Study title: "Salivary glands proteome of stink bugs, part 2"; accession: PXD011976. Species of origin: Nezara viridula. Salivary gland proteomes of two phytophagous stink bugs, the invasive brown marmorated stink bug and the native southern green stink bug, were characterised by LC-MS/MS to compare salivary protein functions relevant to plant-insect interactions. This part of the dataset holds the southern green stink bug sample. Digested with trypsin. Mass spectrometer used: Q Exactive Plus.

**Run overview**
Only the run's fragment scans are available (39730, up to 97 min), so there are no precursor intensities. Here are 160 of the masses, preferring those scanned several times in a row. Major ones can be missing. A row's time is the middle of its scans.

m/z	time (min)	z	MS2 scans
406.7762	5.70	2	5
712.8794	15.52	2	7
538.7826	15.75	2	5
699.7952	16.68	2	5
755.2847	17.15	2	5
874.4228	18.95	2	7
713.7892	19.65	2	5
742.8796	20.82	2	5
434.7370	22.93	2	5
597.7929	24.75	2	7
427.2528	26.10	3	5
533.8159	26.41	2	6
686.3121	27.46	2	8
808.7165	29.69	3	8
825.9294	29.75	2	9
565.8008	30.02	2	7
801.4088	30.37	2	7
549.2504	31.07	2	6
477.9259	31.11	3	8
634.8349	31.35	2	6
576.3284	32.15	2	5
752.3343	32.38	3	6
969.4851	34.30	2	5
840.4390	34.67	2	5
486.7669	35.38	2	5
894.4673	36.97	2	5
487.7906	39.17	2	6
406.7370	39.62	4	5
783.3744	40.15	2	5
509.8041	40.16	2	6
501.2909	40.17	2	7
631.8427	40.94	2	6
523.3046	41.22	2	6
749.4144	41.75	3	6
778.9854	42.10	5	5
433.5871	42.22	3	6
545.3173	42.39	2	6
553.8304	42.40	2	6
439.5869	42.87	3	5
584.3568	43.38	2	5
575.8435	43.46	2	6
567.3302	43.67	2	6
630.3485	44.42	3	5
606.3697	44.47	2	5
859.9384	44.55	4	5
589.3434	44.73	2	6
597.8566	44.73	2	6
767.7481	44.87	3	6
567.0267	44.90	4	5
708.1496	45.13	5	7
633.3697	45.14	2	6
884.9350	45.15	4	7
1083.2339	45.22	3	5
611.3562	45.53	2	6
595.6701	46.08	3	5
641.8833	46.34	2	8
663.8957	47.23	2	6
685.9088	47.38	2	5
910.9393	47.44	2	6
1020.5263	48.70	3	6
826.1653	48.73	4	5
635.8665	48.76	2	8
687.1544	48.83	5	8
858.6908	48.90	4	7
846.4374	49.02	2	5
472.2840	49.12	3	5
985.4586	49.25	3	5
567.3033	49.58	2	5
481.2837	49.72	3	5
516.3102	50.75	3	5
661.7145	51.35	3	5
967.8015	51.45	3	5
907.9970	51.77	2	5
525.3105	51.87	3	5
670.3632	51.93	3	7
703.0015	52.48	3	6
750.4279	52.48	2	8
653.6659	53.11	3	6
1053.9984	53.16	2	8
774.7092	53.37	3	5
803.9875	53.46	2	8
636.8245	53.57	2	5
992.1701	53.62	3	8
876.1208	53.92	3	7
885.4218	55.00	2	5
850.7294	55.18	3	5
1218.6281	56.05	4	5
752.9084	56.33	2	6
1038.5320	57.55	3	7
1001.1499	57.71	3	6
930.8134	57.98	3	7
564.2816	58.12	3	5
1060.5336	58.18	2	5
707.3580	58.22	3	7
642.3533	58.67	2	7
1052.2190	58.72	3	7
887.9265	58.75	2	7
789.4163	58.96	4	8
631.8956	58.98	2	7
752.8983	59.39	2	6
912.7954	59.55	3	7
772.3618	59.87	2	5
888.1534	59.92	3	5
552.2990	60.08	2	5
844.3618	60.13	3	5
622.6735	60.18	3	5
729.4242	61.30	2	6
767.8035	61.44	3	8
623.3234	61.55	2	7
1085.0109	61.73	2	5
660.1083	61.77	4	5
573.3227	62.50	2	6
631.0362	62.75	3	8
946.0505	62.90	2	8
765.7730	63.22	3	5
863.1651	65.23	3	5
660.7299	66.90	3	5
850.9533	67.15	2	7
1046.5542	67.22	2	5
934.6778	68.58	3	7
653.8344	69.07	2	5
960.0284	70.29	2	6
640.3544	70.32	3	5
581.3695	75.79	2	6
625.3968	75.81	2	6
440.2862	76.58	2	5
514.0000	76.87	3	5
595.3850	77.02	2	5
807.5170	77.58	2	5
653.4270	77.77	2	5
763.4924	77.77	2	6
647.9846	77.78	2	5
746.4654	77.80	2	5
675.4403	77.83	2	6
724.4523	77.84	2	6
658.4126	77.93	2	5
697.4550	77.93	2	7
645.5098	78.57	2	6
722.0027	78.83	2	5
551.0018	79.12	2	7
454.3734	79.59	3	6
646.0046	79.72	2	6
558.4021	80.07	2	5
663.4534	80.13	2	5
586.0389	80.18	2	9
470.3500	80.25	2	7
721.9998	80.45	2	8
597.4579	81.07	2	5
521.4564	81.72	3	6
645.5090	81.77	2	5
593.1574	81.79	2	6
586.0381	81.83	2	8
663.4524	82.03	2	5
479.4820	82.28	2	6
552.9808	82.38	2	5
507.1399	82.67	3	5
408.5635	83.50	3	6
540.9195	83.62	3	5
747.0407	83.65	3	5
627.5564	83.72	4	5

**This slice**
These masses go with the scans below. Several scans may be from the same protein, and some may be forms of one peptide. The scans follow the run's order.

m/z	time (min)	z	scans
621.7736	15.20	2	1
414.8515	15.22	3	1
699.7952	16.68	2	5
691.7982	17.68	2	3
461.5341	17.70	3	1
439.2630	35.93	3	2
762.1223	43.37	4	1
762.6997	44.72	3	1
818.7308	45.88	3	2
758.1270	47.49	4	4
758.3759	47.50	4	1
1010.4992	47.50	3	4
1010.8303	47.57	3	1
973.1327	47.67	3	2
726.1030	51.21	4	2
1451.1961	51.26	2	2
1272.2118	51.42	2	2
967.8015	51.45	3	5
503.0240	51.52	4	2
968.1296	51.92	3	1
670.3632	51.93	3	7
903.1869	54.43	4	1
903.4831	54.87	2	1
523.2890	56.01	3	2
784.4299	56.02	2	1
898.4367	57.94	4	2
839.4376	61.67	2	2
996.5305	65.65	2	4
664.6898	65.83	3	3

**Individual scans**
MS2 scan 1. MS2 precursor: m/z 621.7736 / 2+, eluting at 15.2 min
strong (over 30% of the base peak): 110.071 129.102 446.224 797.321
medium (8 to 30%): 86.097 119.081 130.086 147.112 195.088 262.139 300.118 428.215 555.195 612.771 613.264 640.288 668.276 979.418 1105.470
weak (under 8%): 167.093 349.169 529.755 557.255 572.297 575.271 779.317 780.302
Peptide call: HGDNMLEPSDK, 99%
From: Elongation factor 1-alpha (NEZAVI_LOCUS14427, A0A9P0HRN9)
Ion assignments: 147.112 [y1 +K]; 262.139 [y2 +D]; 349.169 [y3 +S]; 446.224 [y4 +P]; 575.271 [y5 +E]; 1105.470 [y10]; 195.088 [b2 +HG]; 555.195 [b5 +DNM]; 668.276 [b6 +L]; 797.321 [b7 +E]; 129.102 [y1-H2O]; 130.086 [y1-NH3]; 428.215 [y4-H2O]; 557.255 [y5-H2O]; 779.317 [b7-H2O]; 780.302 [b7-NH3]; 167.093 [a2]; 640.288 [a6]; 612.771 [precursor-H2O++]; 613.264 [precursor-NH3++]; 300.118 [internal PSD]; 86.097 [Imm-L/I]; 110.071 [Imm-H]

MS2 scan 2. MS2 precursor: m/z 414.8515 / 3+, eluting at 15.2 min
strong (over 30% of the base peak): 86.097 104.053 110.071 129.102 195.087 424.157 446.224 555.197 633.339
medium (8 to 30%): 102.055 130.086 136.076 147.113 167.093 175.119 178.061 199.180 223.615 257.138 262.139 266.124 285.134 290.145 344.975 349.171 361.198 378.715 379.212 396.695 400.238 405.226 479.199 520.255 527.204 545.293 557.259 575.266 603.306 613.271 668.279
The same neutral mass as scan 1, at another charge and at about the same time. Shared peaks include that scan's b2, b5, b6, y1, y2, y3, y4 and y5.
Peptide call: HGDNMLEPSDK, 99%
From: Elongation factor 1-alpha (NEZAVI_LOCUS14427, A0A9P0HRN9)
Ion assignments: 147.113 [y1 +K]; 262.139 [y2 +D]; 349.171 [y3 +S]; 446.224 [y4 +P]; 223.615 [y4++]; 575.266 [y5 +E]; 195.087 [b2 +HG]; 424.157 [b4 +DN]; 555.197 [b5 +M]; 668.279 [b6 +L]; 129.102 [y1-H2O]; 130.086 [y1-NH3]; 557.259 [y5-H2O]; 167.093 [a2]; 527.204 [a5]; 86.097 [Imm-L/I]; 102.055 [Imm-E]; 104.053 [Imm-M]; 110.071 [Imm-H]

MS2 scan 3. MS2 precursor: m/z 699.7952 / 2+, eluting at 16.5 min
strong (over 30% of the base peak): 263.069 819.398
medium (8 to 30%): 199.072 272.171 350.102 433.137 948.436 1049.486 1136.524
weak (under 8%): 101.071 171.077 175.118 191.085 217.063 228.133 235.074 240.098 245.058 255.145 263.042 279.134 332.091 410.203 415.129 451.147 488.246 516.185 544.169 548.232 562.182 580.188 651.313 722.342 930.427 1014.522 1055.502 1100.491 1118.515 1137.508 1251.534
Peptide call: M[+15.9949]DSTEPAYSEPR, 99%
From: Elongation factor 1-alpha (NEZAVI_LOCUS14427, A0A9P0HRN9)
Ion assignments: 175.118 [y1 +R]; 272.171 [y2 +P]; 488.246 [y4 +SE]; 651.313 [y5 +Y]; 722.342 [y6 +A]; 819.398 [y7 +P]; 410.203 [y7++]; 948.436 [y8 +E]; 1049.486 [y9 +T]; 1136.524 [y10 +S]; 1251.534 [y11 +D]; 263.069 [b2 +M[+15.9949]D]; 350.102 [b3 +S]; 451.147 [b4 +T]; 580.188 [b5 +E]; 255.145 [y2-NH3]; 930.427 [y8-H2O]; 1118.515 [y10-H2O]; 199.072 [b2-CH4SO]; 245.058 [b2-H2O]; 332.091 [b3-H2O]; 433.137 [b4-H2O]; 562.182 [b5-H2O]; 235.074 [a2]; 548.232 [internal PAYSE]

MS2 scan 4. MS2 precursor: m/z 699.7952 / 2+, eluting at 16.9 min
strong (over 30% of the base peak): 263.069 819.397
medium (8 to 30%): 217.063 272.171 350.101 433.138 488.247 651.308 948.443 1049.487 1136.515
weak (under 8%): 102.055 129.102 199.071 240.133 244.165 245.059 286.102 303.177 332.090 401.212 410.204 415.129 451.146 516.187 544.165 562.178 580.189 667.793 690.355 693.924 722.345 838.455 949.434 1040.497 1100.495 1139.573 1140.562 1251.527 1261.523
The same precursor as scan 3 and at about the same time. Recurring here: scan 3's y4, y5, y6, y7, y7++, y8, y9 and y10.
Peptide call: M[+15.9949]DSTEPAYSEPR, 99%
From: Elongation factor 1-alpha (NEZAVI_LOCUS14427, A0A9P0HRN9)
Ion assignments: 272.171 [y2 +PR]; 401.212 [y3 +E]; 488.247 [y4 +S]; 651.308 [y5 +Y]; 722.345 [y6 +A]; 819.397 [y7 +P]; 410.204 [y7++]; 948.443 [y8 +E]; 1049.487 [y9 +T]; 1136.515 [y10 +S]; 263.069 [b2 +M[+15.9949]D]; 350.101 [b3 +S]; 451.146 [b4 +T]; 580.189 [b5 +E]; 199.071 [b2-CH4SO]; 245.059 [b2-H2O]; 286.102 [b3-CH4SO]; 332.090 [b3-H2O]; 433.138 [b4-H2O]; 562.178 [b5-H2O]; 667.793 [precursor-CH4SO++]; 102.055 [Imm-E]

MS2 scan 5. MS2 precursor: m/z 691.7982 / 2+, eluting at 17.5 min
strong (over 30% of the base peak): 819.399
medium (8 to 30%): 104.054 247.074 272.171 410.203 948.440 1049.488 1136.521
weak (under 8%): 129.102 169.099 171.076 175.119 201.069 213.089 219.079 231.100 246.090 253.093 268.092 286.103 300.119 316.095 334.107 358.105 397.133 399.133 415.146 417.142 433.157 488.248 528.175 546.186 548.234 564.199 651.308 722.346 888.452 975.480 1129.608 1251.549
Compared with scan 3, the neutral mass is about 15.99 Da lighter. Recurring here: scan 3's y5, y6, y7, y7++, y8, y9, y10 and y11. Moved by the same mass: that scan's b2 to 247.074, b3 to 334.107, b5 to 564.199.
Peptide call: MDSTEPAYSEPR, 99%
From: Elongation factor 1-alpha (NEZAVI_LOCUS14427, A0A9P0HRN9)
Ion assignments: 175.119 [y1 +R]; 272.171 [y2 +P]; 488.248 [y4 +SE]; 651.308 [y5 +Y]; 722.346 [y6 +A]; 819.399 [y7 +P]; 410.203 [y7++]; 948.440 [y8 +E]; 1049.488 [y9 +T]; 1136.521 [y10 +S]; 1251.549 [y11 +D]; 247.074 [b2 +MD]; 334.107 [b3 +S]; 564.199 [b5 +TE]; 316.095 [b3-H2O]; 417.142 [b4-H2O]; 546.186 [b5-H2O]; 219.079 [a2]; 213.089 [internal TE-H2O]; 231.100 [internal TE]; 433.157 [internal DSTE]; 548.234 [internal PAYSE]; 104.054 [Imm-M]

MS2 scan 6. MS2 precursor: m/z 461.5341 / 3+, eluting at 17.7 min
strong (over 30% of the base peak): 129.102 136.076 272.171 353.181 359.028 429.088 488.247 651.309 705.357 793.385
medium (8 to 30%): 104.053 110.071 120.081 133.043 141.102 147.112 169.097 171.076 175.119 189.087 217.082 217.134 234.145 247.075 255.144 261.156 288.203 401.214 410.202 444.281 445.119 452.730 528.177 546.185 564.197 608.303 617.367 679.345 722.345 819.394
Same neutral mass as scan 5, in a different charge state and at about the same time. Shared peaks include scan 5's b5, y1, y2, y4, y5, y6, y7 and y7++.
Peptide call: MDSTEPAYSEPR, 99%
From: Elongation factor 1-alpha (NEZAVI_LOCUS14427, A0A9P0HRN9)
Ion assignments: 175.119 [y1 +R]; 272.171 [y2 +P]; 401.214 [y3 +E]; 488.247 [y4 +S]; 651.309 [y5 +Y]; 722.345 [y6 +A]; 819.394 [y7 +P]; 410.202 [y7++]; 247.075 [b2 +MD]; 564.197 [b5 +STE]; 255.144 [y2-NH3]; 546.185 [b5-H2O]; 141.102 [internal PA-CO]; 169.097 [internal PA]; 171.076 [internal ST-H2O]; 189.087 [internal ST]; 217.082 [internal SE]; 104.053 [Imm-M]; 136.076 [Imm-Y]

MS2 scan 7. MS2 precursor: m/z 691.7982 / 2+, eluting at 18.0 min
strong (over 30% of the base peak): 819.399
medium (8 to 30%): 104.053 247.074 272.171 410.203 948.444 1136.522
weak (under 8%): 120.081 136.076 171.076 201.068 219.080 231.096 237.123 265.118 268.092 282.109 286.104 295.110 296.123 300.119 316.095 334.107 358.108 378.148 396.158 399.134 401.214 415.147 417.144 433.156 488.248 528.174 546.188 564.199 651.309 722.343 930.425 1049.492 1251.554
The same precursor as scan 5. The peaks in common include that scan's y5, y6, y7, y7++, y8, y9, y10 and y11.
Peptide call: MDSTEPAYSEPR, 99%
From: Elongation factor 1-alpha (NEZAVI_LOCUS14427, A0A9P0HRN9)
Ion assignments: 272.171 [y2 +PR]; 401.214 [y3 +E]; 488.248 [y4 +S]; 651.309 [y5 +Y]; 722.343 [y6 +A]; 819.399 [y7 +P]; 410.203 [y7++]; 948.444 [y8 +E]; 1049.492 [y9 +T]; 1136.522 [y10 +S]; 1251.554 [y11 +D]; 247.074 [b2 +MD]; 334.107 [b3 +S]; 564.199 [b5 +TE]; 930.425 [y8-H2O]; 316.095 [b3-H2O]; 417.144 [b4-H2O]; 546.188 [b5-H2O]; 219.080 [a2]; 231.096 [internal TE]; 433.156 [internal DSTE]; 104.053 [Imm-M]; 136.076 [Imm-Y]

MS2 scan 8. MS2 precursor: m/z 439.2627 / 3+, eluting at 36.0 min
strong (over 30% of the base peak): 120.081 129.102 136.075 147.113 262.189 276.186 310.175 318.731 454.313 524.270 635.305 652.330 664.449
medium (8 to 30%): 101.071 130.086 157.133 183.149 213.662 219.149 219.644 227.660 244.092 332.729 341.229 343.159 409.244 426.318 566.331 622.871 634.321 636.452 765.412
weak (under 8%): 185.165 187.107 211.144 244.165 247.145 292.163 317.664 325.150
Peptide call: ALRLPLQDVYK, 99%
From: Elongation factor 1-alpha (NEZAVI_LOCUS14427, A0A9P0HRN9)
Ion assignments: 147.113 [y1 +K]; 310.175 [y2 +Y]; 409.244 [y3 +V]; 524.270 [y4 +D]; 652.330 [y5 +Q]; 765.412 [y6 +L]; 566.331 [y9++ +RLP]; 622.871 [y10++ +L]; 341.229 [b3 +ALR]; 454.313 [b4 +L]; 227.660 [b4++]; 276.186 [b5++ +P]; 664.449 [b6 +L]; 332.729 [b6++]; 129.102 [y1-H2O]; 130.086 [y1-NH3]; 292.163 [y2-H2O]; 634.321 [y5-H2O]; 635.305 [y5-NH3]; 317.664 [y5-H2O++]; 219.149 [b4-NH3++]; 157.133 [a2]; 426.318 [a4]; 636.452 [a6]; 183.149 [internal LP-CO]; 211.144 [internal LP]; 244.092 [internal QD]; 343.159 [internal QDV]; 101.071 [Imm-Q]; 136.075 [Imm-Y]

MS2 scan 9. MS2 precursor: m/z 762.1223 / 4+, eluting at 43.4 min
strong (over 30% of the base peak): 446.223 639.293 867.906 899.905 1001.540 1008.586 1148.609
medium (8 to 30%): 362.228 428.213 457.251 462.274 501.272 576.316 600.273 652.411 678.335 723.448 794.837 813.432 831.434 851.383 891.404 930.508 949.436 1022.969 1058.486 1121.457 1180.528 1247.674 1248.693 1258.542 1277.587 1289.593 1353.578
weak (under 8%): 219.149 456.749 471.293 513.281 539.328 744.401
Peptide call: KIGYNPASVAFVPISGWHGDNM[+15.9949]LEPSDK, 99%
From: Elongation factor 1-alpha (NEZAVI_LOCUS14427, A0A9P0HRN9)
Ion assignments: 446.223 [y4]; 949.436 [y8]; 1258.542 [y11 +HGD]; 794.837 [y14++ +SGW]; 851.383 [y15++ +I]; 899.905 [y16++ +P]; 600.273 [y16+++]; 1022.969 [y18++ +FV]; 1058.486 [y19++ +A]; 462.274 [b4]; 576.316 [b5 +N]; 744.401 [b7 +PA]; 831.434 [b8 +S]; 930.508 [b9 +V]; 1001.540 [b10 +A]; 501.272 [b10++]; 1148.609 [b11 +F]; 1247.674 [b12 +V]; 428.213 [y4-H2O]; 867.906 [y16-CH4SO++]; 891.404 [y16-NH3++]; 813.432 [b8-H2O]; 456.749 [b9-H2O++]; 678.335 [internal PISGWH]; 457.251 [b9-H2O++ 13C]
Probably mixed in: RTAPIIAVADPPYGFQDYYK (3+), giving 539.328 [b5]; 652.411 [b6]; 723.448 [b7]; 1008.586 [b10]; 1180.528 [y9]; 1277.587 [y10]

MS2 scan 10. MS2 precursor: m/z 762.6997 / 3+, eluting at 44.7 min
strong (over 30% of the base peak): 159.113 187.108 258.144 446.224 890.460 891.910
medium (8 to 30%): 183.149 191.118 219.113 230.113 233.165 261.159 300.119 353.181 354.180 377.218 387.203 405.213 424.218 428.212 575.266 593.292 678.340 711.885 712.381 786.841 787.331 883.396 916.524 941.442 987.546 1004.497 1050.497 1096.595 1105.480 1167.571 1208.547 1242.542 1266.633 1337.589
Against scan 1, the neutral mass is about 1043.54 Da heavier. Recurring here: that scan's y4, y5 and y10.
Peptide call: SVAFVPISGWHGDNMLEPSDK, 90%
From: Elongation factor 1-alpha (NEZAVI_LOCUS14427, A0A9P0HRN9)
Ion assignments: 446.224 [y4]; 575.266 [y5 +E]; 1105.480 [y10]; 1242.542 [y11 +H]; 786.841 [y14++ +SGW]; 891.910 [y16++ +PI]; 941.442 [y17++ +V]; 1050.497 [y19++ +AF]; 187.108 [b2 +SV]; 258.144 [b3 +A]; 405.213 [b4 +F]; 428.212 [y4-H2O]; 883.396 [y16-NH3++]; 387.203 [b4-H2O]; 159.113 [a2]; 377.218 [a4]; 191.118 [internal AF-CO]; 219.113 [internal AF]; 300.119 [internal PSD]; 678.340 [internal PISGWH]

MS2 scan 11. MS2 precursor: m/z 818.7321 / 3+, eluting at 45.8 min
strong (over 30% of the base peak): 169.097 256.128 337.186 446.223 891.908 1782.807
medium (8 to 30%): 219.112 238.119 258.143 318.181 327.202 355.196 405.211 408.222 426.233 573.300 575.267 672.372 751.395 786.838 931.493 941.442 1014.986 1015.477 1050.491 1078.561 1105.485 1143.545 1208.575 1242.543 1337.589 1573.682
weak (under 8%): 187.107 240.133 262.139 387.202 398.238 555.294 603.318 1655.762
Relative to scan 10, this peptide measures about 168.10 Da heavier. Shared peaks include scan 10's y4, y5, y10, y11, y14++, y16++, y17++ and y19++. Shifted by that mass: scan 10's b2 to 355.196 (b4 here), b3 to 426.233 (b5 here), b4 to 573.300 (b6 here).
Peptide call: PASVAFVPISGWHGDNMLEPSDK, 99%
From: Elongation factor 1-alpha (NEZAVI_LOCUS14427, A0A9P0HRN9)
Ion assignments: 262.139 [y2 +DK]; 446.223 [y4 +PS]; 575.267 [y5 +E]; 1105.485 [y10]; 1242.543 [y11 +H]; 786.838 [y14++ +SGW]; 1782.807 [y16 +PI]; 891.908 [y16++]; 941.442 [y17++ +V]; 1050.491 [y19++ +AF]; 1143.545 [y21++ +SV]; 169.097 [b2 +PA]; 256.128 [b3 +S]; 355.196 [b4 +V]; 426.233 [b5 +A]; 573.300 [b6 +F]; 672.372 [b7 +V]; 238.119 [b3-H2O]; 337.186 [b4-H2O]; 408.222 [b5-H2O]; 555.294 [b6-H2O]; 327.202 [a4]; 398.238 [a5]; 187.107 [internal SV]; 219.112 [internal AF]; 240.133 [internal ASV-H2O]; 258.143 [internal ASV]; 318.181 [internal VAF]; 405.211 [internal SVAF]

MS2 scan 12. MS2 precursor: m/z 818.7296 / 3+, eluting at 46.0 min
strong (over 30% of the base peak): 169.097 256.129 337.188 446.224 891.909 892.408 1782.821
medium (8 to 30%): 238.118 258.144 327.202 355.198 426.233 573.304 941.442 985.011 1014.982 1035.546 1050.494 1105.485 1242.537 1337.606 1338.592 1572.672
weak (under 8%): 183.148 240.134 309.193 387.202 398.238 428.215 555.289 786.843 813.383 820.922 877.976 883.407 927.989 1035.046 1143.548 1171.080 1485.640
The same precursor as scan 11 and at about the same time. Recurring here: that scan's y10, y11, y14++, y16, y16++, y17++, y19++ and y21++.
Peptide call: PASVAFVPISGWHGDNMLEPSDK, 99%
From: Elongation factor 1-alpha (NEZAVI_LOCUS14427, A0A9P0HRN9)
Ion assignments: 446.224 [y4]; 1105.485 [y10]; 1242.537 [y11 +H]; 1485.640 [y13 +GW]; 1572.672 [y14 +S]; 786.843 [y14++]; 1782.821 [y16 +PI]; 891.909 [y16++]; 941.442 [y17++ +V]; 1014.982 [y18++ +F]; 1050.494 [y19++ +A]; 1143.548 [y21++ +SV]; 169.097 [b2 +PA]; 256.129 [b3 +S]; 355.198 [b4 +V]; 426.233 [b5 +A]; 573.304 [b6 +F]; 428.215 [y4-H2O]; 238.118 [b3-H2O]; 337.188 [b4-H2O]; 555.289 [b6-H2O]; 327.202 [a4]; 398.238 [a5]; 240.134 [internal ASV-H2O]; 258.144 [internal ASV]; 892.408 [y16++ 13C]

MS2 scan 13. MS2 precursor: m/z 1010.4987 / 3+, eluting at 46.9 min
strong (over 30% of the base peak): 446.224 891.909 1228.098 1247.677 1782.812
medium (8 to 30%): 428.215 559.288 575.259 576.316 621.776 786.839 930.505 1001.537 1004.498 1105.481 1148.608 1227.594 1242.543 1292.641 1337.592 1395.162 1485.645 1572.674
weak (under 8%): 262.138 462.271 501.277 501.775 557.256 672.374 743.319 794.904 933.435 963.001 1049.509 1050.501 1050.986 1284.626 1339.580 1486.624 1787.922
Relative to scan 9, the neutral mass is about 15.99 Da lighter. Shared peaks include that scan's b4, b5, b9, b10, b10++, b11, b12 and y4. Moved by the same mass, divided by the ion's charge: scan 9's y8 to 933.435, y11 to 1242.543, y14++ to 786.839, y16++ to 891.909, y19++ to 1050.501.
Peptide call: KIGYNPASVAFVPISGWHGDNMLEPSDK, 99%
From: Elongation factor 1-alpha (NEZAVI_LOCUS14427, A0A9P0HRN9)
Ion assignments: 262.138 [y2 +DK]; 446.224 [y4 +PS]; 575.259 [y5 +E]; 933.435 [y8 +NML]; 1105.481 [y10 +GD]; 1242.543 [y11 +H]; 621.776 [y11++]; 1485.645 [y13 +GW]; 743.319 [y13++]; 1572.674 [y14 +S]; 786.839 [y14++]; 1782.812 [y16 +PI]; 891.909 [y16++]; 1050.501 [y19++ +AFV]; 1227.594 [y23++]; 1284.626 [y24++ +N]; 462.271 [b4]; 576.316 [b5 +N]; 930.505 [b9]; 1001.537 [b10 +A]; 501.277 [b10++]; 1148.608 [b11 +F]; 1247.677 [b12 +V]; 1787.922 [b17]; 963.001 [b18++ +H]; 1228.098 [b23++]; 1292.641 [b24++ +E]; 428.215 [y4-H2O]; 557.256 [y5-H2O]; 559.288 [b5-NH3]; 1004.498 [precursor-H2O+++]; 501.775 [b10++ 13C]

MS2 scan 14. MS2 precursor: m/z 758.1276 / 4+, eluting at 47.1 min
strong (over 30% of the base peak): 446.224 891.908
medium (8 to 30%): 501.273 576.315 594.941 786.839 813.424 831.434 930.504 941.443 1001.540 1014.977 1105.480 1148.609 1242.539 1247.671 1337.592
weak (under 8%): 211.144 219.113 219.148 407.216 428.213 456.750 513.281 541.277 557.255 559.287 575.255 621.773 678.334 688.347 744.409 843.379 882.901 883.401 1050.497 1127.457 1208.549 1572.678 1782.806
The same neutral mass as scan 13, in a different charge state and at about the same time. Recurring here: scan 13's y10, y11, y11++, y14, y14++, y16, y16++ and y19++.
Peptide call: KIGYNPASVAFVPISGWHGDNMLEPSDK, 90%
From: Elongation factor 1-alpha (NEZAVI_LOCUS14427, A0A9P0HRN9)
Ion assignments: 446.224 [y4]; 688.347 [y6 +LE]; 1105.480 [y10]; 1242.539 [y11 +H]; 621.773 [y11++]; 1572.678 [y14 +SGW]; 786.839 [y14++]; 843.379 [y15++ +I]; 1782.806 [y16 +P]; 891.908 [y16++]; 594.941 [y16+++]; 941.443 [y17++ +V]; 1014.977 [y18++ +F]; 1050.497 [y19++ +A]; 576.315 [b5]; 744.409 [b7 +PA]; 831.434 [b8 +S]; 930.504 [b9 +V]; 1001.540 [b10 +A]; 501.273 [b10++]; 1148.609 [b11 +F]; 1247.671 [b12 +V]; 428.213 [y4-H2O]; 557.255 [y5-H2O]; 882.901 [y16-H2O++]; 883.401 [y16-NH3++]; 559.287 [b5-NH3]; 813.424 [b8-H2O]; 407.216 [b8-H2O++]; 456.750 [b9-H2O++]; 211.144 [internal PI]; 219.113 [internal AF]; 541.277 [internal PISGW]; 678.334 [internal PISGWH]

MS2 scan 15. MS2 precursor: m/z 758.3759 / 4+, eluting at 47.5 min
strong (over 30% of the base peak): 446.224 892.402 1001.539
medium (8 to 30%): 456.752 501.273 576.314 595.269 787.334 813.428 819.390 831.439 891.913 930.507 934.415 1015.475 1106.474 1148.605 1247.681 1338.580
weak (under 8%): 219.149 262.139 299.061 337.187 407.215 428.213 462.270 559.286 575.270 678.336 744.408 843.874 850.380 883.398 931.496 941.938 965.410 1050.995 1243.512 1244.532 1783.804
Compared with scan 14, the neutral mass is about 0.99 Da heavier. The peaks in common include scan 14's b7, b8, b9, b10, b10++, b11, b12 and y4. Moved by the same mass, divided by the ion's charge: scan 14's y10 to 1106.474, y11 to 1243.512, y14++ to 787.334, y15++ to 843.874, y16 to 1783.804.
Peptide call: KIGYNPASVAFVPISGWHGDN[+0.9840]MLEPSDK, 99%
From: Elongation factor 1-alpha (NEZAVI_LOCUS14427, A0A9P0HRN9)
Ion assignments: 262.139 [y2 +DK]; 446.224 [y4 +PS]; 575.270 [y5 +E]; 819.390 [y7 +ML]; 934.415 [y8 +N[+0.9840]]; 1106.474 [y10 +GD]; 1243.512 [y11 +H]; 787.334 [y14++ +SGW]; 843.874 [y15++ +I]; 1783.804 [y16 +P]; 892.402 [y16++]; 595.269 [y16+++]; 941.938 [y17++ +V]; 1015.475 [y18++ +F]; 1050.995 [y19++ +A]; 462.270 [b4]; 576.314 [b5 +N]; 337.187 [b6++ +P]; 744.408 [b7 +A]; 831.439 [b8 +S]; 930.507 [b9 +V]; 1001.539 [b10 +A]; 501.273 [b10++]; 1148.605 [b11 +F]; 1247.681 [b12 +V]; 428.213 [y4-H2O]; 883.398 [y16-H2O++]; 559.286 [b5-NH3]; 813.428 [b8-H2O]; 407.215 [b8-H2O++]; 456.752 [b9-H2O++]; 678.336 [internal PISGWH]

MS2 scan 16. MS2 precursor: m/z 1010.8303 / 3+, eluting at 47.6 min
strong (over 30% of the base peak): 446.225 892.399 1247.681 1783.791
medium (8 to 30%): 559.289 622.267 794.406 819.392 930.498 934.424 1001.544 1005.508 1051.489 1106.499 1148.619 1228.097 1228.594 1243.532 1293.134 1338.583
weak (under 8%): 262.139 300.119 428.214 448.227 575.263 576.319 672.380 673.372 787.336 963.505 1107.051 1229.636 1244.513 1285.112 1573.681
Same neutral mass as scan 15, at another charge and at about the same time. Recurring here: that scan's y4, y5, y7, y8, y11, y14++, y16 and y16++.
Peptide call: KIGYNPASVAFVPISGWHGDN[+0.9840]MLEPSDK, 98%
From: Elongation factor 1-alpha (NEZAVI_LOCUS14427, A0A9P0HRN9)
Ion assignments: 262.139 [y2 +DK]; 446.225 [y4 +PS]; 575.263 [y5 +E]; 819.392 [y7 +ML]; 934.424 [y8 +N[+0.9840]]; 1243.532 [y11 +HGD]; 622.267 [y11++]; 1573.681 [y14 +SGW]; 787.336 [y14++]; 1783.791 [y16 +PI]; 892.399 [y16++]; 1228.097 [y23++]; 1285.112 [y24++ +N]; 576.319 [b5]; 673.372 [b6 +P]; 930.498 [b9 +ASV]; 1001.544 [b10 +A]; 1148.619 [b11 +F]; 1247.681 [b12 +V]; 1228.594 [b23++]; 1293.134 [b24++ +E]; 428.214 [y4-H2O]; 559.289 [b5-NH3]; 300.119 [internal PSD]

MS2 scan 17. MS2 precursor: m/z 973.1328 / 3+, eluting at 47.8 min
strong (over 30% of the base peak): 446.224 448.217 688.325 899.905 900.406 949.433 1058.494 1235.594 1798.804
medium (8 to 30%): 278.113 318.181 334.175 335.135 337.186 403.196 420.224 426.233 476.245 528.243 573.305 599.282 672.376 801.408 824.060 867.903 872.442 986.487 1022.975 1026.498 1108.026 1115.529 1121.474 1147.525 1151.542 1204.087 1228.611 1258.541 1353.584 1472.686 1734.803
Compared with scan 9, the neutral mass is about 128.08 Da lighter. Recurring here: that scan's y4, y8, y11, y16++, y18++ and y19++.
Peptide call: IGYNPASVAFVPISGWHGDNM[+15.9949]LEPSDK, 90%
From: Elongation factor 1-alpha (NEZAVI_LOCUS14427, A0A9P0HRN9)
Ion assignments: 446.224 [y4]; 949.433 [y8]; 1121.474 [y10 +GD]; 1258.541 [y11 +H]; 1798.804 [y16]; 899.905 [y16++]; 1022.975 [y18++ +FV]; 1058.494 [y19++ +A]; 1108.026 [y20++ +V]; 1151.542 [y21++ +S]; 1235.594 [y23++ +PA]; 334.175 [b3 +IGY]; 448.217 [b4 +N]; 1115.529 [b21++]; 1734.803 [y16-CH4SO]; 867.903 [y16-CH4SO++]; 1026.498 [y19-CH4SO++]; 528.243 [b5-NH3]; 599.282 [b6-NH3]; 420.224 [a4]; 278.113 [internal YN]; 318.181 [internal VAF]; 335.135 [internal GYN]; 426.233 [internal PASVA]; 573.305 [internal PASVAF]; 900.406 [y16++ 13C]

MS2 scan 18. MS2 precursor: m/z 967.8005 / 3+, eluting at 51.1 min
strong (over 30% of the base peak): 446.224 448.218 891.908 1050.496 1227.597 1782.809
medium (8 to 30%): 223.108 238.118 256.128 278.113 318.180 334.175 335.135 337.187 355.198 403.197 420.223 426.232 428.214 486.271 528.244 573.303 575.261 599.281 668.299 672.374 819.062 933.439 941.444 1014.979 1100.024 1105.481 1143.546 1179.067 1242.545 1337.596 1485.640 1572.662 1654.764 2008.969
Compared with scan 17, the neutral mass is about 16.00 Da lighter. The peaks in common include that scan's b3, b4 and y4. Shifted by that mass, divided by the ion's charge: that scan's y8 to 933.439, y10 to 1105.481, y11 to 1242.545, y16 to 1782.809, y16++ to 891.908.
Peptide call: IGYNPASVAFVPISGWHGDNMLEPSDK, 99%
From: Elongation factor 1-alpha (NEZAVI_LOCUS14427, A0A9P0HRN9)
Ion assignments: 446.224 [y4]; 575.261 [y5 +E]; 933.439 [y8 +NML]; 1105.481 [y10 +GD]; 1242.545 [y11 +H]; 1485.640 [y13 +GW]; 1572.662 [y14 +S]; 1782.809 [y16 +PI]; 891.908 [y16++]; 941.444 [y17++ +V]; 1014.979 [y18++ +F]; 1050.496 [y19++ +A]; 1100.024 [y20++ +V]; 1143.546 [y21++ +S]; 1179.067 [y22++ +A]; 1227.597 [y23++ +P]; 334.175 [b3 +IGY]; 448.218 [b4 +N]; 428.214 [y4-H2O]; 528.244 [b5-NH3]; 599.281 [b6-NH3]; 420.223 [a4]; 238.118 [internal PAS-H2O]; 256.128 [internal PAS]; 278.113 [internal YN]; 318.180 [internal VAF]; 335.135 [internal GYN]; 355.198 [internal PASV]; 426.232 [internal PASVA]; 573.303 [internal PASVAF]

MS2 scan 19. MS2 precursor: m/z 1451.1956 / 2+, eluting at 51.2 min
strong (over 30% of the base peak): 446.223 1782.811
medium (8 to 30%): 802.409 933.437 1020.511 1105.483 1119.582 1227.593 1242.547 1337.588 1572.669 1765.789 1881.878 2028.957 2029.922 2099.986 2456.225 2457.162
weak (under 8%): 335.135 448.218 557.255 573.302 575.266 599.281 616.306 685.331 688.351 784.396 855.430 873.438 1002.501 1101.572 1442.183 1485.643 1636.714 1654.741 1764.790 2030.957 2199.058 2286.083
The same neutral mass as scan 18, in a different charge state and at about the same time. Shared peaks include scan 18's y5, y8, y10, y11, y13, y14, y16 and y23++.
Peptide call: IGYNPASVAFVPISGWHGDNMLEPSDK, 99%
From: Elongation factor 1-alpha (NEZAVI_LOCUS14427, A0A9P0HRN9)
Ion assignments: 446.223 [y4]; 575.266 [y5 +E]; 688.351 [y6 +L]; 933.437 [y8 +NM]; 1105.483 [y10 +GD]; 1242.547 [y11 +H]; 1485.643 [y13 +GW]; 1572.669 [y14 +S]; 1782.811 [y16 +PI]; 1881.878 [y17 +V]; 2028.957 [y18 +F]; 2099.986 [y19 +A]; 2199.058 [y20 +V]; 2286.083 [y21 +S]; 1227.593 [y23++ +PA]; 448.218 [b4]; 616.306 [b6 +PA]; 802.409 [b8 +SV]; 873.438 [b9 +A]; 1020.511 [b10 +F]; 1119.582 [b11 +V]; 557.255 [y5-H2O]; 1764.790 [y16-H2O]; 1765.789 [y16-NH3]; 599.281 [b6-NH3]; 685.331 [b7-H2O]; 784.396 [b8-H2O]; 855.430 [b9-H2O]; 1002.501 [b10-H2O]; 1101.572 [b11-H2O]; 1442.183 [precursor-H2O++]; 335.135 [internal GYN]; 573.302 [internal PASVAF]

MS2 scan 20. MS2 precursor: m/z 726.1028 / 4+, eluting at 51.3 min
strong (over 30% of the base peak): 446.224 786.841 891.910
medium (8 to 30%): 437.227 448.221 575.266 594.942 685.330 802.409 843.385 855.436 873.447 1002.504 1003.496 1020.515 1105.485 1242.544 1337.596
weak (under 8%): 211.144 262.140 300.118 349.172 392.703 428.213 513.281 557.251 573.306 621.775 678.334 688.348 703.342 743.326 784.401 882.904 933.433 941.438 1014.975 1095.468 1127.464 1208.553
Same neutral mass as scan 18, at another charge and at about the same time. Recurring here: that scan's y4, y5, y8, y10, y11, y16++, y17++ and y18++.
Peptide call: IGYNPASVAFVPISGWHGDNMLEPSDK, 99%
From: Elongation factor 1-alpha (NEZAVI_LOCUS14427, A0A9P0HRN9)
Ion assignments: 262.140 [y2 +DK]; 349.172 [y3 +S]; 446.224 [y4 +P]; 575.266 [y5 +E]; 688.348 [y6 +L]; 933.433 [y8 +NM]; 1105.485 [y10 +GD]; 1242.544 [y11 +H]; 621.775 [y11++]; 743.326 [y13++ +GW]; 786.841 [y14++ +S]; 843.385 [y15++ +I]; 891.910 [y16++ +P]; 594.942 [y16+++]; 941.438 [y17++ +V]; 1014.975 [y18++ +F]; 448.221 [b4]; 703.342 [b7 +PAS]; 802.409 [b8 +V]; 873.447 [b9 +A]; 1020.515 [b10 +F]; 428.213 [y4-H2O]; 557.251 [y5-H2O]; 882.904 [y16-H2O++]; 685.330 [b7-H2O]; 784.401 [b8-H2O]; 855.436 [b9-H2O]; 1002.504 [b10-H2O]; 1003.496 [b10-NH3]; 211.144 [internal PI]; 300.118 [internal PSD]; 573.306 [internal PASVAF]; 678.334 [internal PISGWH]

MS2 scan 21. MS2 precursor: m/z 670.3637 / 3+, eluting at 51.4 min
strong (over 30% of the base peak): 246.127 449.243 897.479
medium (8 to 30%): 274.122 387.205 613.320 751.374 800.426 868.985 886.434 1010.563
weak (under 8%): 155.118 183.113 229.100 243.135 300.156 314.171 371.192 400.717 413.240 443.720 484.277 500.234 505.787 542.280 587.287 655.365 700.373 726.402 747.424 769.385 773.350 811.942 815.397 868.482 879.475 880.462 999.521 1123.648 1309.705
Peptide call: C[+57.0215]LIEALDAILPPSRPTDK, 99%
From: Elongation factor 1-alpha (NEZAVI_LOCUS14427, A0A9P0HRN9)
Ion assignments: 800.426 [y7]; 400.717 [y7++]; 897.479 [y8 +P]; 449.243 [y8++]; 1010.563 [y9 +L]; 505.787 [y9++]; 1123.648 [y10 +I]; 1309.705 [y12 +DA]; 655.365 [y12++]; 747.424 [y14++ +AL]; 811.942 [y15++ +E]; 868.482 [y16++ +I]; 274.122 [b2 +C[+57.0215]L]; 387.205 [b3 +I]; 587.287 [b5 +EA]; 700.373 [b6 +L]; 815.397 [b7 +D]; 886.434 [b8 +A]; 999.521 [b9 +I]; 879.475 [y8-H2O]; 246.127 [a2]; 243.135 [internal IE]; 300.156 [internal ALD]; 314.171 [internal IEA]; 371.192 [internal ALDA]; 413.240 [internal LDAI]; 868.985 [y16++ 13C]

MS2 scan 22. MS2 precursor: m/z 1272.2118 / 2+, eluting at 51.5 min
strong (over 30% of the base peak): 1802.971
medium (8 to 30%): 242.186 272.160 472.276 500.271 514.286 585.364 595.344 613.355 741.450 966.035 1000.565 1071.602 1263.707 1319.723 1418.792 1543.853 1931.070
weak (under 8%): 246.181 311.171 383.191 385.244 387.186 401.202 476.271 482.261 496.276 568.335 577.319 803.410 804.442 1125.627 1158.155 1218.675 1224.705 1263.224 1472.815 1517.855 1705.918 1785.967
Peptide call: VETGLLKPGMVVTFAPVNLTTEVK, 99%
From: Elongation factor 1-alpha (NEZAVI_LOCUS14427, A0A9P0HRN9)
Ion assignments: 246.181 [y2 +VK]; 476.271 [y4 +TE]; 577.319 [y5 +T]; 804.442 [y7 +NL]; 1000.565 [y9 +PV]; 1071.602 [y10 +A]; 1218.675 [y11 +F]; 1319.723 [y12 +T]; 1418.792 [y13 +V]; 1517.855 [y14 +V]; 1705.918 [y16 +GM]; 1802.971 [y17 +P]; 1931.070 [y18 +K]; 966.035 [y18++]; 1158.155 [y22++]; 387.186 [b4]; 500.271 [b5 +L]; 613.355 [b6 +L]; 741.450 [b7 +K]; 1125.627 [b11]; 1224.705 [b12 +V]; 1472.815 [b14 +TF]; 1543.853 [b15 +A]; 482.261 [b5-H2O]; 595.344 [b6-H2O]; 472.276 [a5]; 585.364 [a6]; 1263.707 [precursor-NH3++]; 242.186 [internal LK]; 272.160 [internal TGL]; 311.171 [internal PVN]; 385.244 [internal TGLL]; 401.202 [internal ETGL]

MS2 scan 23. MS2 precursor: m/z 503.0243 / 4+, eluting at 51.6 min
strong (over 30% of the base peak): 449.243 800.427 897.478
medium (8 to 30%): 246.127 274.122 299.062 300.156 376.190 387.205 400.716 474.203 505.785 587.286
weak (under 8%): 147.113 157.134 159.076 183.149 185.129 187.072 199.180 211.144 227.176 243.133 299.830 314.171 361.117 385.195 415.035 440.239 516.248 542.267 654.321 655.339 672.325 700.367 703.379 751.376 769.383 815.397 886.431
Same neutral mass as scan 21, in a different charge state and at about the same time. Shared peaks include that scan's b6, b7, b8, y7, y7++, y8, y8++ and y9++.
Peptide call: C[+57.0215]LIEALDAILPPSRPTDK, 99%
From: Elongation factor 1-alpha (NEZAVI_LOCUS14427, A0A9P0HRN9)
Ion assignments: 147.113 [y1 +K]; 703.379 [y6]; 800.427 [y7 +P]; 400.716 [y7++]; 897.478 [y8 +P]; 449.243 [y8++]; 299.830 [y8+++]; 505.785 [y9++ +L]; 274.122 [b2 +C[+57.0215]L]; 387.205 [b3 +I]; 516.248 [b4 +E]; 587.286 [b5 +A]; 700.367 [b6 +L]; 815.397 [b7 +D]; 886.431 [b8 +A]; 440.239 [y8-H2O++]; 246.127 [a2]; 157.134 [internal AL-CO]; 159.076 [internal DA-CO]; 183.149 [internal LP-CO]; 185.129 [internal AL]; 187.072 [internal DA]; 199.180 [internal LI-CO]; 211.144 [internal LP]; 227.176 [internal LI]; 243.133 [internal IE]; 300.156 [internal ALD]; 314.171 [internal IEA]; 654.321 [internal PSRPTD]

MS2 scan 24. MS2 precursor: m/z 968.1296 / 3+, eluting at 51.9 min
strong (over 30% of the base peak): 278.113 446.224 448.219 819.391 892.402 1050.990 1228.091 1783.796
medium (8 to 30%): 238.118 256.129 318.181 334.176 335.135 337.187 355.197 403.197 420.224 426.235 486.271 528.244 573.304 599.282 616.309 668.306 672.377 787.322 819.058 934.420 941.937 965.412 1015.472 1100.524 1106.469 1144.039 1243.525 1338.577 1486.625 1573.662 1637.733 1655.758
Against scan 20, the neutral mass is about 0.98 Da heavier. Shared peaks include scan 20's b4 and y4. Moved by the same mass, divided by the ion's charge: scan 20's y8 to 934.420, y10 to 1106.469, y11 to 1243.525, y16++ to 892.402, y17++ to 941.937.
Peptide call: IGYNPASVAFVPISGWHGDN[+0.9840]MLEPSDK, 98%
From: Elongation factor 1-alpha (NEZAVI_LOCUS14427, A0A9P0HRN9)
Ion assignments: 446.224 [y4]; 819.391 [y7 +MLE]; 934.420 [y8 +N[+0.9840]]; 1106.469 [y10 +GD]; 1243.525 [y11 +H]; 1486.625 [y13 +GW]; 1573.662 [y14 +S]; 1783.796 [y16 +PI]; 892.402 [y16++]; 941.937 [y17++ +V]; 1015.472 [y18++ +F]; 1050.990 [y19++ +A]; 1100.524 [y20++ +V]; 1144.039 [y21++ +S]; 1228.091 [y23++ +PA]; 334.176 [b3 +IGY]; 448.219 [b4 +N]; 616.309 [b6 +PA]; 528.244 [b5-NH3]; 599.282 [b6-NH3]; 420.224 [a4]; 238.118 [internal PAS-H2O]; 256.129 [internal PAS]; 278.113 [internal YN]; 318.181 [internal VAF]; 335.135 [internal GYN]; 355.197 [internal PASV]; 426.235 [internal PASVA]; 573.304 [internal PASVAF]

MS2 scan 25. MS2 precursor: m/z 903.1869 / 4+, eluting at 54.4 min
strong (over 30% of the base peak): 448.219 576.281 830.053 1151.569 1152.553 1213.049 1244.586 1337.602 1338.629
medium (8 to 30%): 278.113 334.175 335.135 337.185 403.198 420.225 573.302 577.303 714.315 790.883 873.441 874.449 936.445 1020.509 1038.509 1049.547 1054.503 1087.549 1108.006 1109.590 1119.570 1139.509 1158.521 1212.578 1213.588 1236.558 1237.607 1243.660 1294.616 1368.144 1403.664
Peptide call: IGYNPASVAFVPISGWHGDNMLEPSDKM[+15.9949]PWFK picked at isotope +3, 90%
From: Elongation factor 1-alpha (NEZAVI_LOCUS14427, A0A9P0HRN9)
Ion assignments: 577.303 [y4]; 1054.503 [y8]; 1151.569 [y9 +P]; 576.281 [y9++]; 1139.509 [y19++]; 1244.586 [y21++ +PI]; 830.053 [y21+++]; 334.175 [b3 +IGY]; 448.219 [b4 +N]; 873.441 [b9]; 1020.509 [b10 +F]; 1119.570 [b11 +V]; 1212.578 [y21-CH4SO++]; 420.225 [a4]; 335.135 [internal GYN]; 573.302 [internal PASVAF]; 874.449 [b9 13C]

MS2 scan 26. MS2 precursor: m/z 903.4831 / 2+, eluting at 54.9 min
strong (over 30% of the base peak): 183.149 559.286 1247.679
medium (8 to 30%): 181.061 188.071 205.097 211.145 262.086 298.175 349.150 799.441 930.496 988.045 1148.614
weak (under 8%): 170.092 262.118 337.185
Against scan 13, the neutral mass is about 1223.52 Da lighter. Shared peaks include scan 13's b9, b11 and b12. Shifted by that mass: scan 13's y13 to 262.118 (y2 here), y14 to 349.150 (y3 here), y16 to 559.286 (y5 here).
Peptide call: KIGYNPASVAFVPISGW, 90%
From: Elongation factor 1-alpha (NEZAVI_LOCUS14427, A0A9P0HRN9)
Ion assignments: 205.097 [y1 +W]; 262.118 [y2 +G]; 349.150 [y3 +S]; 559.286 [y5 +PI]; 930.496 [b9]; 1148.614 [b11 +AF]; 1247.679 [b12 +V]; 183.149 [internal PI-CO]; 211.145 [internal PI]; 298.175 [internal PIS]

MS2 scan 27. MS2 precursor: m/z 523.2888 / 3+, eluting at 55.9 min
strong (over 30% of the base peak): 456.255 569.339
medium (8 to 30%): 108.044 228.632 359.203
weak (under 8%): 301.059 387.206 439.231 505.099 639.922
Compared with scan 23, this peptide measures about 441.22 Da lighter. Shared peaks include scan 23's b3. Shifted by that mass, divided by the ion's charge: scan 23's y7 to 359.203 (y3 here), y8 to 456.255 (y4 here), y8++ to 228.632 (y4++ here).
Peptide call: C[+57.0215]LIEALDAILPPSR, 90%
From: Elongation factor 1-alpha (NEZAVI_LOCUS14427, A0A9P0HRN9)
Ion assignments: 359.203 [y3 +PSR]; 456.255 [y4 +P]; 228.632 [y4++]; 569.339 [y5 +L]; 387.206 [b3 +C[+57.0215]LI]; 439.231 [y4-NH3]

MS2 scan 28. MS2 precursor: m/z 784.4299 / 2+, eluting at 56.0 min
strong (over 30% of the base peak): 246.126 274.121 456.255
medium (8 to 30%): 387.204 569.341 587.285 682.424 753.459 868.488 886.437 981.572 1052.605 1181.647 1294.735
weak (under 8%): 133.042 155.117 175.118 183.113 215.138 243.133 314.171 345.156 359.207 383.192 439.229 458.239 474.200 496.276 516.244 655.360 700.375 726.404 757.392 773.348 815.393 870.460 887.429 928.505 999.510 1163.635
The same neutral mass as scan 27, in a different charge state and at about the same time. Recurring here: scan 27's b3, y3, y4 and y5.
Peptide call: C[+57.0215]LIEALDAILPPSR, 99%
From: Elongation factor 1-alpha (NEZAVI_LOCUS14427, A0A9P0HRN9)
Ion assignments: 175.118 [y1 +R]; 359.207 [y3 +PS]; 456.255 [y4 +P]; 569.341 [y5 +L]; 682.424 [y6 +I]; 753.459 [y7 +A]; 868.488 [y8 +D]; 981.572 [y9 +L]; 1052.605 [y10 +A]; 1181.647 [y11 +E]; 1294.735 [y12 +I]; 274.121 [b2 +C[+57.0215]L]; 387.204 [b3 +I]; 516.244 [b4 +E]; 587.285 [b5 +A]; 700.375 [b6 +L]; 815.393 [b7 +D]; 886.437 [b8 +A]; 999.510 [b9 +I]; 439.229 [y4-NH3]; 1163.635 [y11-H2O]; 133.042 [a1]; 246.126 [a2]; 215.138 [internal IE-CO]; 243.133 [internal IE]; 314.171 [internal IEA]

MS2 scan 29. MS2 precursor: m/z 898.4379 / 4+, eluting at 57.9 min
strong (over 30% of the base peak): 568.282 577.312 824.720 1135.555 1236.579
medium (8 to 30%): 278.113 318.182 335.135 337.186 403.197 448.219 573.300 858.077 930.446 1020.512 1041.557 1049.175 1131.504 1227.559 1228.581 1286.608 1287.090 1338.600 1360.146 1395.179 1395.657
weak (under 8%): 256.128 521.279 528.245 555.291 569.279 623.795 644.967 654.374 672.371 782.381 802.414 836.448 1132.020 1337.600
Compared with scan 20, this peptide measures about 689.34 Da heavier. The peaks in common include that scan's b4, b8 and b10. Moved by the same mass, divided by the ion's charge: that scan's y4 to 1135.555 (y9 here), y14++ to 1131.504 (y19++ here), y16++ to 1236.579 (y21++ here), y16+++ to 824.720 (y21+++ here).
Peptide call: IGYNPASVAFVPISGWHGDNMLEPSDKMPWFK, 90%
From: Elongation factor 1-alpha (NEZAVI_LOCUS14427, A0A9P0HRN9)
Ion assignments: 577.312 [y4]; 836.448 [y6 +KM]; 1135.555 [y9 +PSD]; 568.282 [y9++]; 1131.504 [y19++]; 1236.579 [y21++ +PI]; 824.720 [y21+++]; 1395.179 [y24++ +AFV]; 930.446 [y24+++]; 448.219 [b4]; 802.414 [b8]; 1020.512 [b10 +AF]; 1228.581 [b23++]; 623.795 [y10-H2O++]; 1227.559 [y21-H2O++]; 528.245 [b5-NH3]; 256.128 [internal PAS]; 278.113 [internal YN]; 318.182 [internal VAF]; 335.135 [internal GYN]; 573.300 [internal PASVAF]

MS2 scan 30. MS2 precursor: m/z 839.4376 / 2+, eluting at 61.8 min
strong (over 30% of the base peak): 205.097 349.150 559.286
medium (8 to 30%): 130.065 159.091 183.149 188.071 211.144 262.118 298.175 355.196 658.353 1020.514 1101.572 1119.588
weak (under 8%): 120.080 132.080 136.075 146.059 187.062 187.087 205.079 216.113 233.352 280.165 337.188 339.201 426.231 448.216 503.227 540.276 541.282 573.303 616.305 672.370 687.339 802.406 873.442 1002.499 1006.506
Against scan 26, the neutral mass is about 128.09 Da lighter. The peaks in common include scan 26's y1, y2, y3 and y5. Moved by the same mass: scan 26's b9 to 802.406 (b8 here), b11 to 1020.514 (b10 here), b12 to 1119.588 (b11 here).
Peptide call: IGYNPASVAFVPISGW, 99%
From: Elongation factor 1-alpha (NEZAVI_LOCUS14427, A0A9P0HRN9)
Ion assignments: 205.097 [y1 +W]; 262.118 [y2 +G]; 349.150 [y3 +S]; 559.286 [y5 +PI]; 658.353 [y6 +V]; 448.216 [b4]; 616.305 [b6 +PA]; 802.406 [b8 +SV]; 873.442 [b9 +A]; 1020.514 [b10 +F]; 1119.588 [b11 +V]; 187.087 [y1-H2O]; 541.282 [y5-H2O]; 1002.499 [b10-H2O]; 1101.572 [b11-H2O]; 183.149 [internal PI-CO]; 211.144 [internal PI]; 280.165 [internal PIS-H2O]; 298.175 [internal PIS]; 355.196 [internal PASV]; 426.231 [internal PASVA]; 573.303 [internal PASVAF]; 120.080 [Imm-F]; 136.075 [Imm-Y]; 159.091 [Imm-W]

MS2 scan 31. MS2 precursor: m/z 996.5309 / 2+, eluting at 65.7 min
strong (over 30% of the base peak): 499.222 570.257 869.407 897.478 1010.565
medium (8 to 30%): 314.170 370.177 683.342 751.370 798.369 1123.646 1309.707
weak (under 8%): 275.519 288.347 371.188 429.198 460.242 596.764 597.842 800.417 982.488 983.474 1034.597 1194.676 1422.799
Against scan 23, this peptide measures about 17.02 Da lighter. Recurring here: that scan's y7 and y8. Moved by the same mass: that scan's b3 to 370.177, b4 to 499.222, b5 to 570.257, b6 to 683.342, b7 to 798.369.
Peptide call: C[+39.9949]LIEALDAILPPSRPTDK, 70%
From: Elongation factor 1-alpha (NEZAVI_LOCUS14427, A0A9P0HRN9), if the peptide is right
Ion assignments: 460.242 [y4]; 800.417 [y7 +PSR]; 897.478 [y8 +P]; 1010.565 [y9 +L]; 1123.646 [y10 +I]; 1194.676 [y11 +A]; 597.842 [y11++]; 1309.707 [y12 +D]; 1422.799 [y13 +L]; 370.177 [b3 +C[+39.9949]LI]; 499.222 [b4 +E]; 570.257 [b5 +A]; 683.342 [b6 +L]; 798.369 [b7 +D]; 869.407 [b8 +A]; 982.488 [b9 +I]; 314.170 [internal IEA]; 429.198 [internal EALD]

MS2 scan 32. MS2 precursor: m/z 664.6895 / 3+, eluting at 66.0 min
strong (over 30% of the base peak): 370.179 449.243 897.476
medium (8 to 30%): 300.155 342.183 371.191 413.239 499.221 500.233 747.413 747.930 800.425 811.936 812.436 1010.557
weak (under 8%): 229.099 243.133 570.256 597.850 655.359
Peptide call: C[+39.9949]LIEALDAILPPSRPTDK, 40%
From: Elongation factor 1-alpha (NEZAVI_LOCUS14427, A0A9P0HRN9), if the peptide is right
Ion assignments: 800.425 [y7]; 897.476 [y8 +P]; 449.243 [y8++]; 1010.557 [y9 +L]; 597.850 [y11++ +AI]; 655.359 [y12++ +D]; 747.413 [y14++ +AL]; 811.936 [y15++ +E]; 370.179 [b3 +C[+39.9949]LI]; 499.221 [b4 +E]; 570.256 [b5 +A]; 300.155 [y5-NH3++]; 229.099 [a2]; 342.183 [a3]; 243.133 [internal IE]; 371.191 [internal ALDA]; 413.239 [internal LDAI]; 812.436 [y15++ 13C]

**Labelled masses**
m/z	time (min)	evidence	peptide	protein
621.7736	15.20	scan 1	HGDNMLEPSDK	Elongation factor 1-alpha (A0A9P0HRN9)
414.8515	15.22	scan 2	HGDNMLEPSDK	Elongation factor 1-alpha (A0A9P0HRN9)
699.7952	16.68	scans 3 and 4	M[+15.9949]DSTEPAYSEPR	Elongation factor 1-alpha (A0A9P0HRN9)
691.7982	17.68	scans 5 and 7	MDSTEPAYSEPR	Elongation factor 1-alpha (A0A9P0HRN9)
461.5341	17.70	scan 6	MDSTEPAYSEPR	Elongation factor 1-alpha (A0A9P0HRN9)
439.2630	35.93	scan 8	ALRLPLQDVYK	Elongation factor 1-alpha (A0A9P0HRN9)
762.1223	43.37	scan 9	KIGYNPASVAFVPISGWHGDNM[+15.9949]LEPSDK	Elongation factor 1-alpha (A0A9P0HRN9)
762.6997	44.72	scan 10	SVAFVPISGWHGDNMLEPSDK	Elongation factor 1-alpha (A0A9P0HRN9)
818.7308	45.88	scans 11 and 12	PASVAFVPISGWHGDNMLEPSDK	Elongation factor 1-alpha (A0A9P0HRN9)
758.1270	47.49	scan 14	KIGYNPASVAFVPISGWHGDNMLEPSDK	Elongation factor 1-alpha (A0A9P0HRN9)
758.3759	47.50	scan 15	KIGYNPASVAFVPISGWHGDN[+0.9840]MLEPSDK	Elongation factor 1-alpha (A0A9P0HRN9)
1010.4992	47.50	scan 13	KIGYNPASVAFVPISGWHGDNMLEPSDK	Elongation factor 1-alpha (A0A9P0HRN9)
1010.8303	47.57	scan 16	KIGYNPASVAFVPISGWHGDN[+0.9840]MLEPSDK	Elongation factor 1-alpha (A0A9P0HRN9)
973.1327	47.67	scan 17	IGYNPASVAFVPISGWHGDNM[+15.9949]LEPSDK	Elongation factor 1-alpha (A0A9P0HRN9)
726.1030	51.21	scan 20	IGYNPASVAFVPISGWHGDNMLEPSDK	Elongation factor 1-alpha (A0A9P0HRN9)
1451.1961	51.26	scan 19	IGYNPASVAFVPISGWHGDNMLEPSDK	Elongation factor 1-alpha (A0A9P0HRN9)
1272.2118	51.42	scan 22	VETGLLKPGMVVTFAPVNLTTEVK	Elongation factor 1-alpha (A0A9P0HRN9)
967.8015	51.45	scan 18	IGYNPASVAFVPISGWHGDNMLEPSDK	Elongation factor 1-alpha (A0A9P0HRN9)
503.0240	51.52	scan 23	C[+57.0215]LIEALDAILPPSRPTDK	Elongation factor 1-alpha (A0A9P0HRN9)
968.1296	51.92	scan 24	IGYNPASVAFVPISGWHGDN[+0.9840]MLEPSDK	Elongation factor 1-alpha (A0A9P0HRN9)
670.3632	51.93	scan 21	C[+57.0215]LIEALDAILPPSRPTDK	Elongation factor 1-alpha (A0A9P0HRN9)
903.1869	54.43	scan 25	IGYNPASVAFVPISGWHGDNMLEPSDKM[+15.9949]PWFK picked at isotope +3	Elongation factor 1-alpha (A0A9P0HRN9)
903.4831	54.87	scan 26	KIGYNPASVAFVPISGW	Elongation factor 1-alpha (A0A9P0HRN9)
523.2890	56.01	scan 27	C[+57.0215]LIEALDAILPPSR	Elongation factor 1-alpha (A0A9P0HRN9)
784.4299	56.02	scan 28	C[+57.0215]LIEALDAILPPSR	Elongation factor 1-alpha (A0A9P0HRN9)
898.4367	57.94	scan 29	IGYNPASVAFVPISGWHGDNMLEPSDKMPWFK	Elongation factor 1-alpha (A0A9P0HRN9)
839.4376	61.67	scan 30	IGYNPASVAFVPISGW	Elongation factor 1-alpha (A0A9P0HRN9)
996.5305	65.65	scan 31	C[+39.9949]LIEALDAILPPSRPTDK (uncertain)	Elongation factor 1-alpha (A0A9P0HRN9), if the peptide is right
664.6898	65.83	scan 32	C[+39.9949]LIEALDAILPPSRPTDK (only a guess)	Elongation factor 1-alpha (A0A9P0HRN9), if the peptide is right

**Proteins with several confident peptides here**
- Scans 1, 2, 3, 4, 5, 6, 7, 8, 9, 10, 11, 12, 13, 14, 15, 16, 17, 18, 19, 20, 21, 22, 23, 24, 25, 26, 27, 28, 29 and 30: 13 peptides of Elongation factor 1-alpha (NEZAVI_LOCUS14427, A0A9P0HRN9). These scans cover residues 155-166, 180-212, 227-255 and 267-290 of its 462 residues. Scans 31 and 32 may belong here too.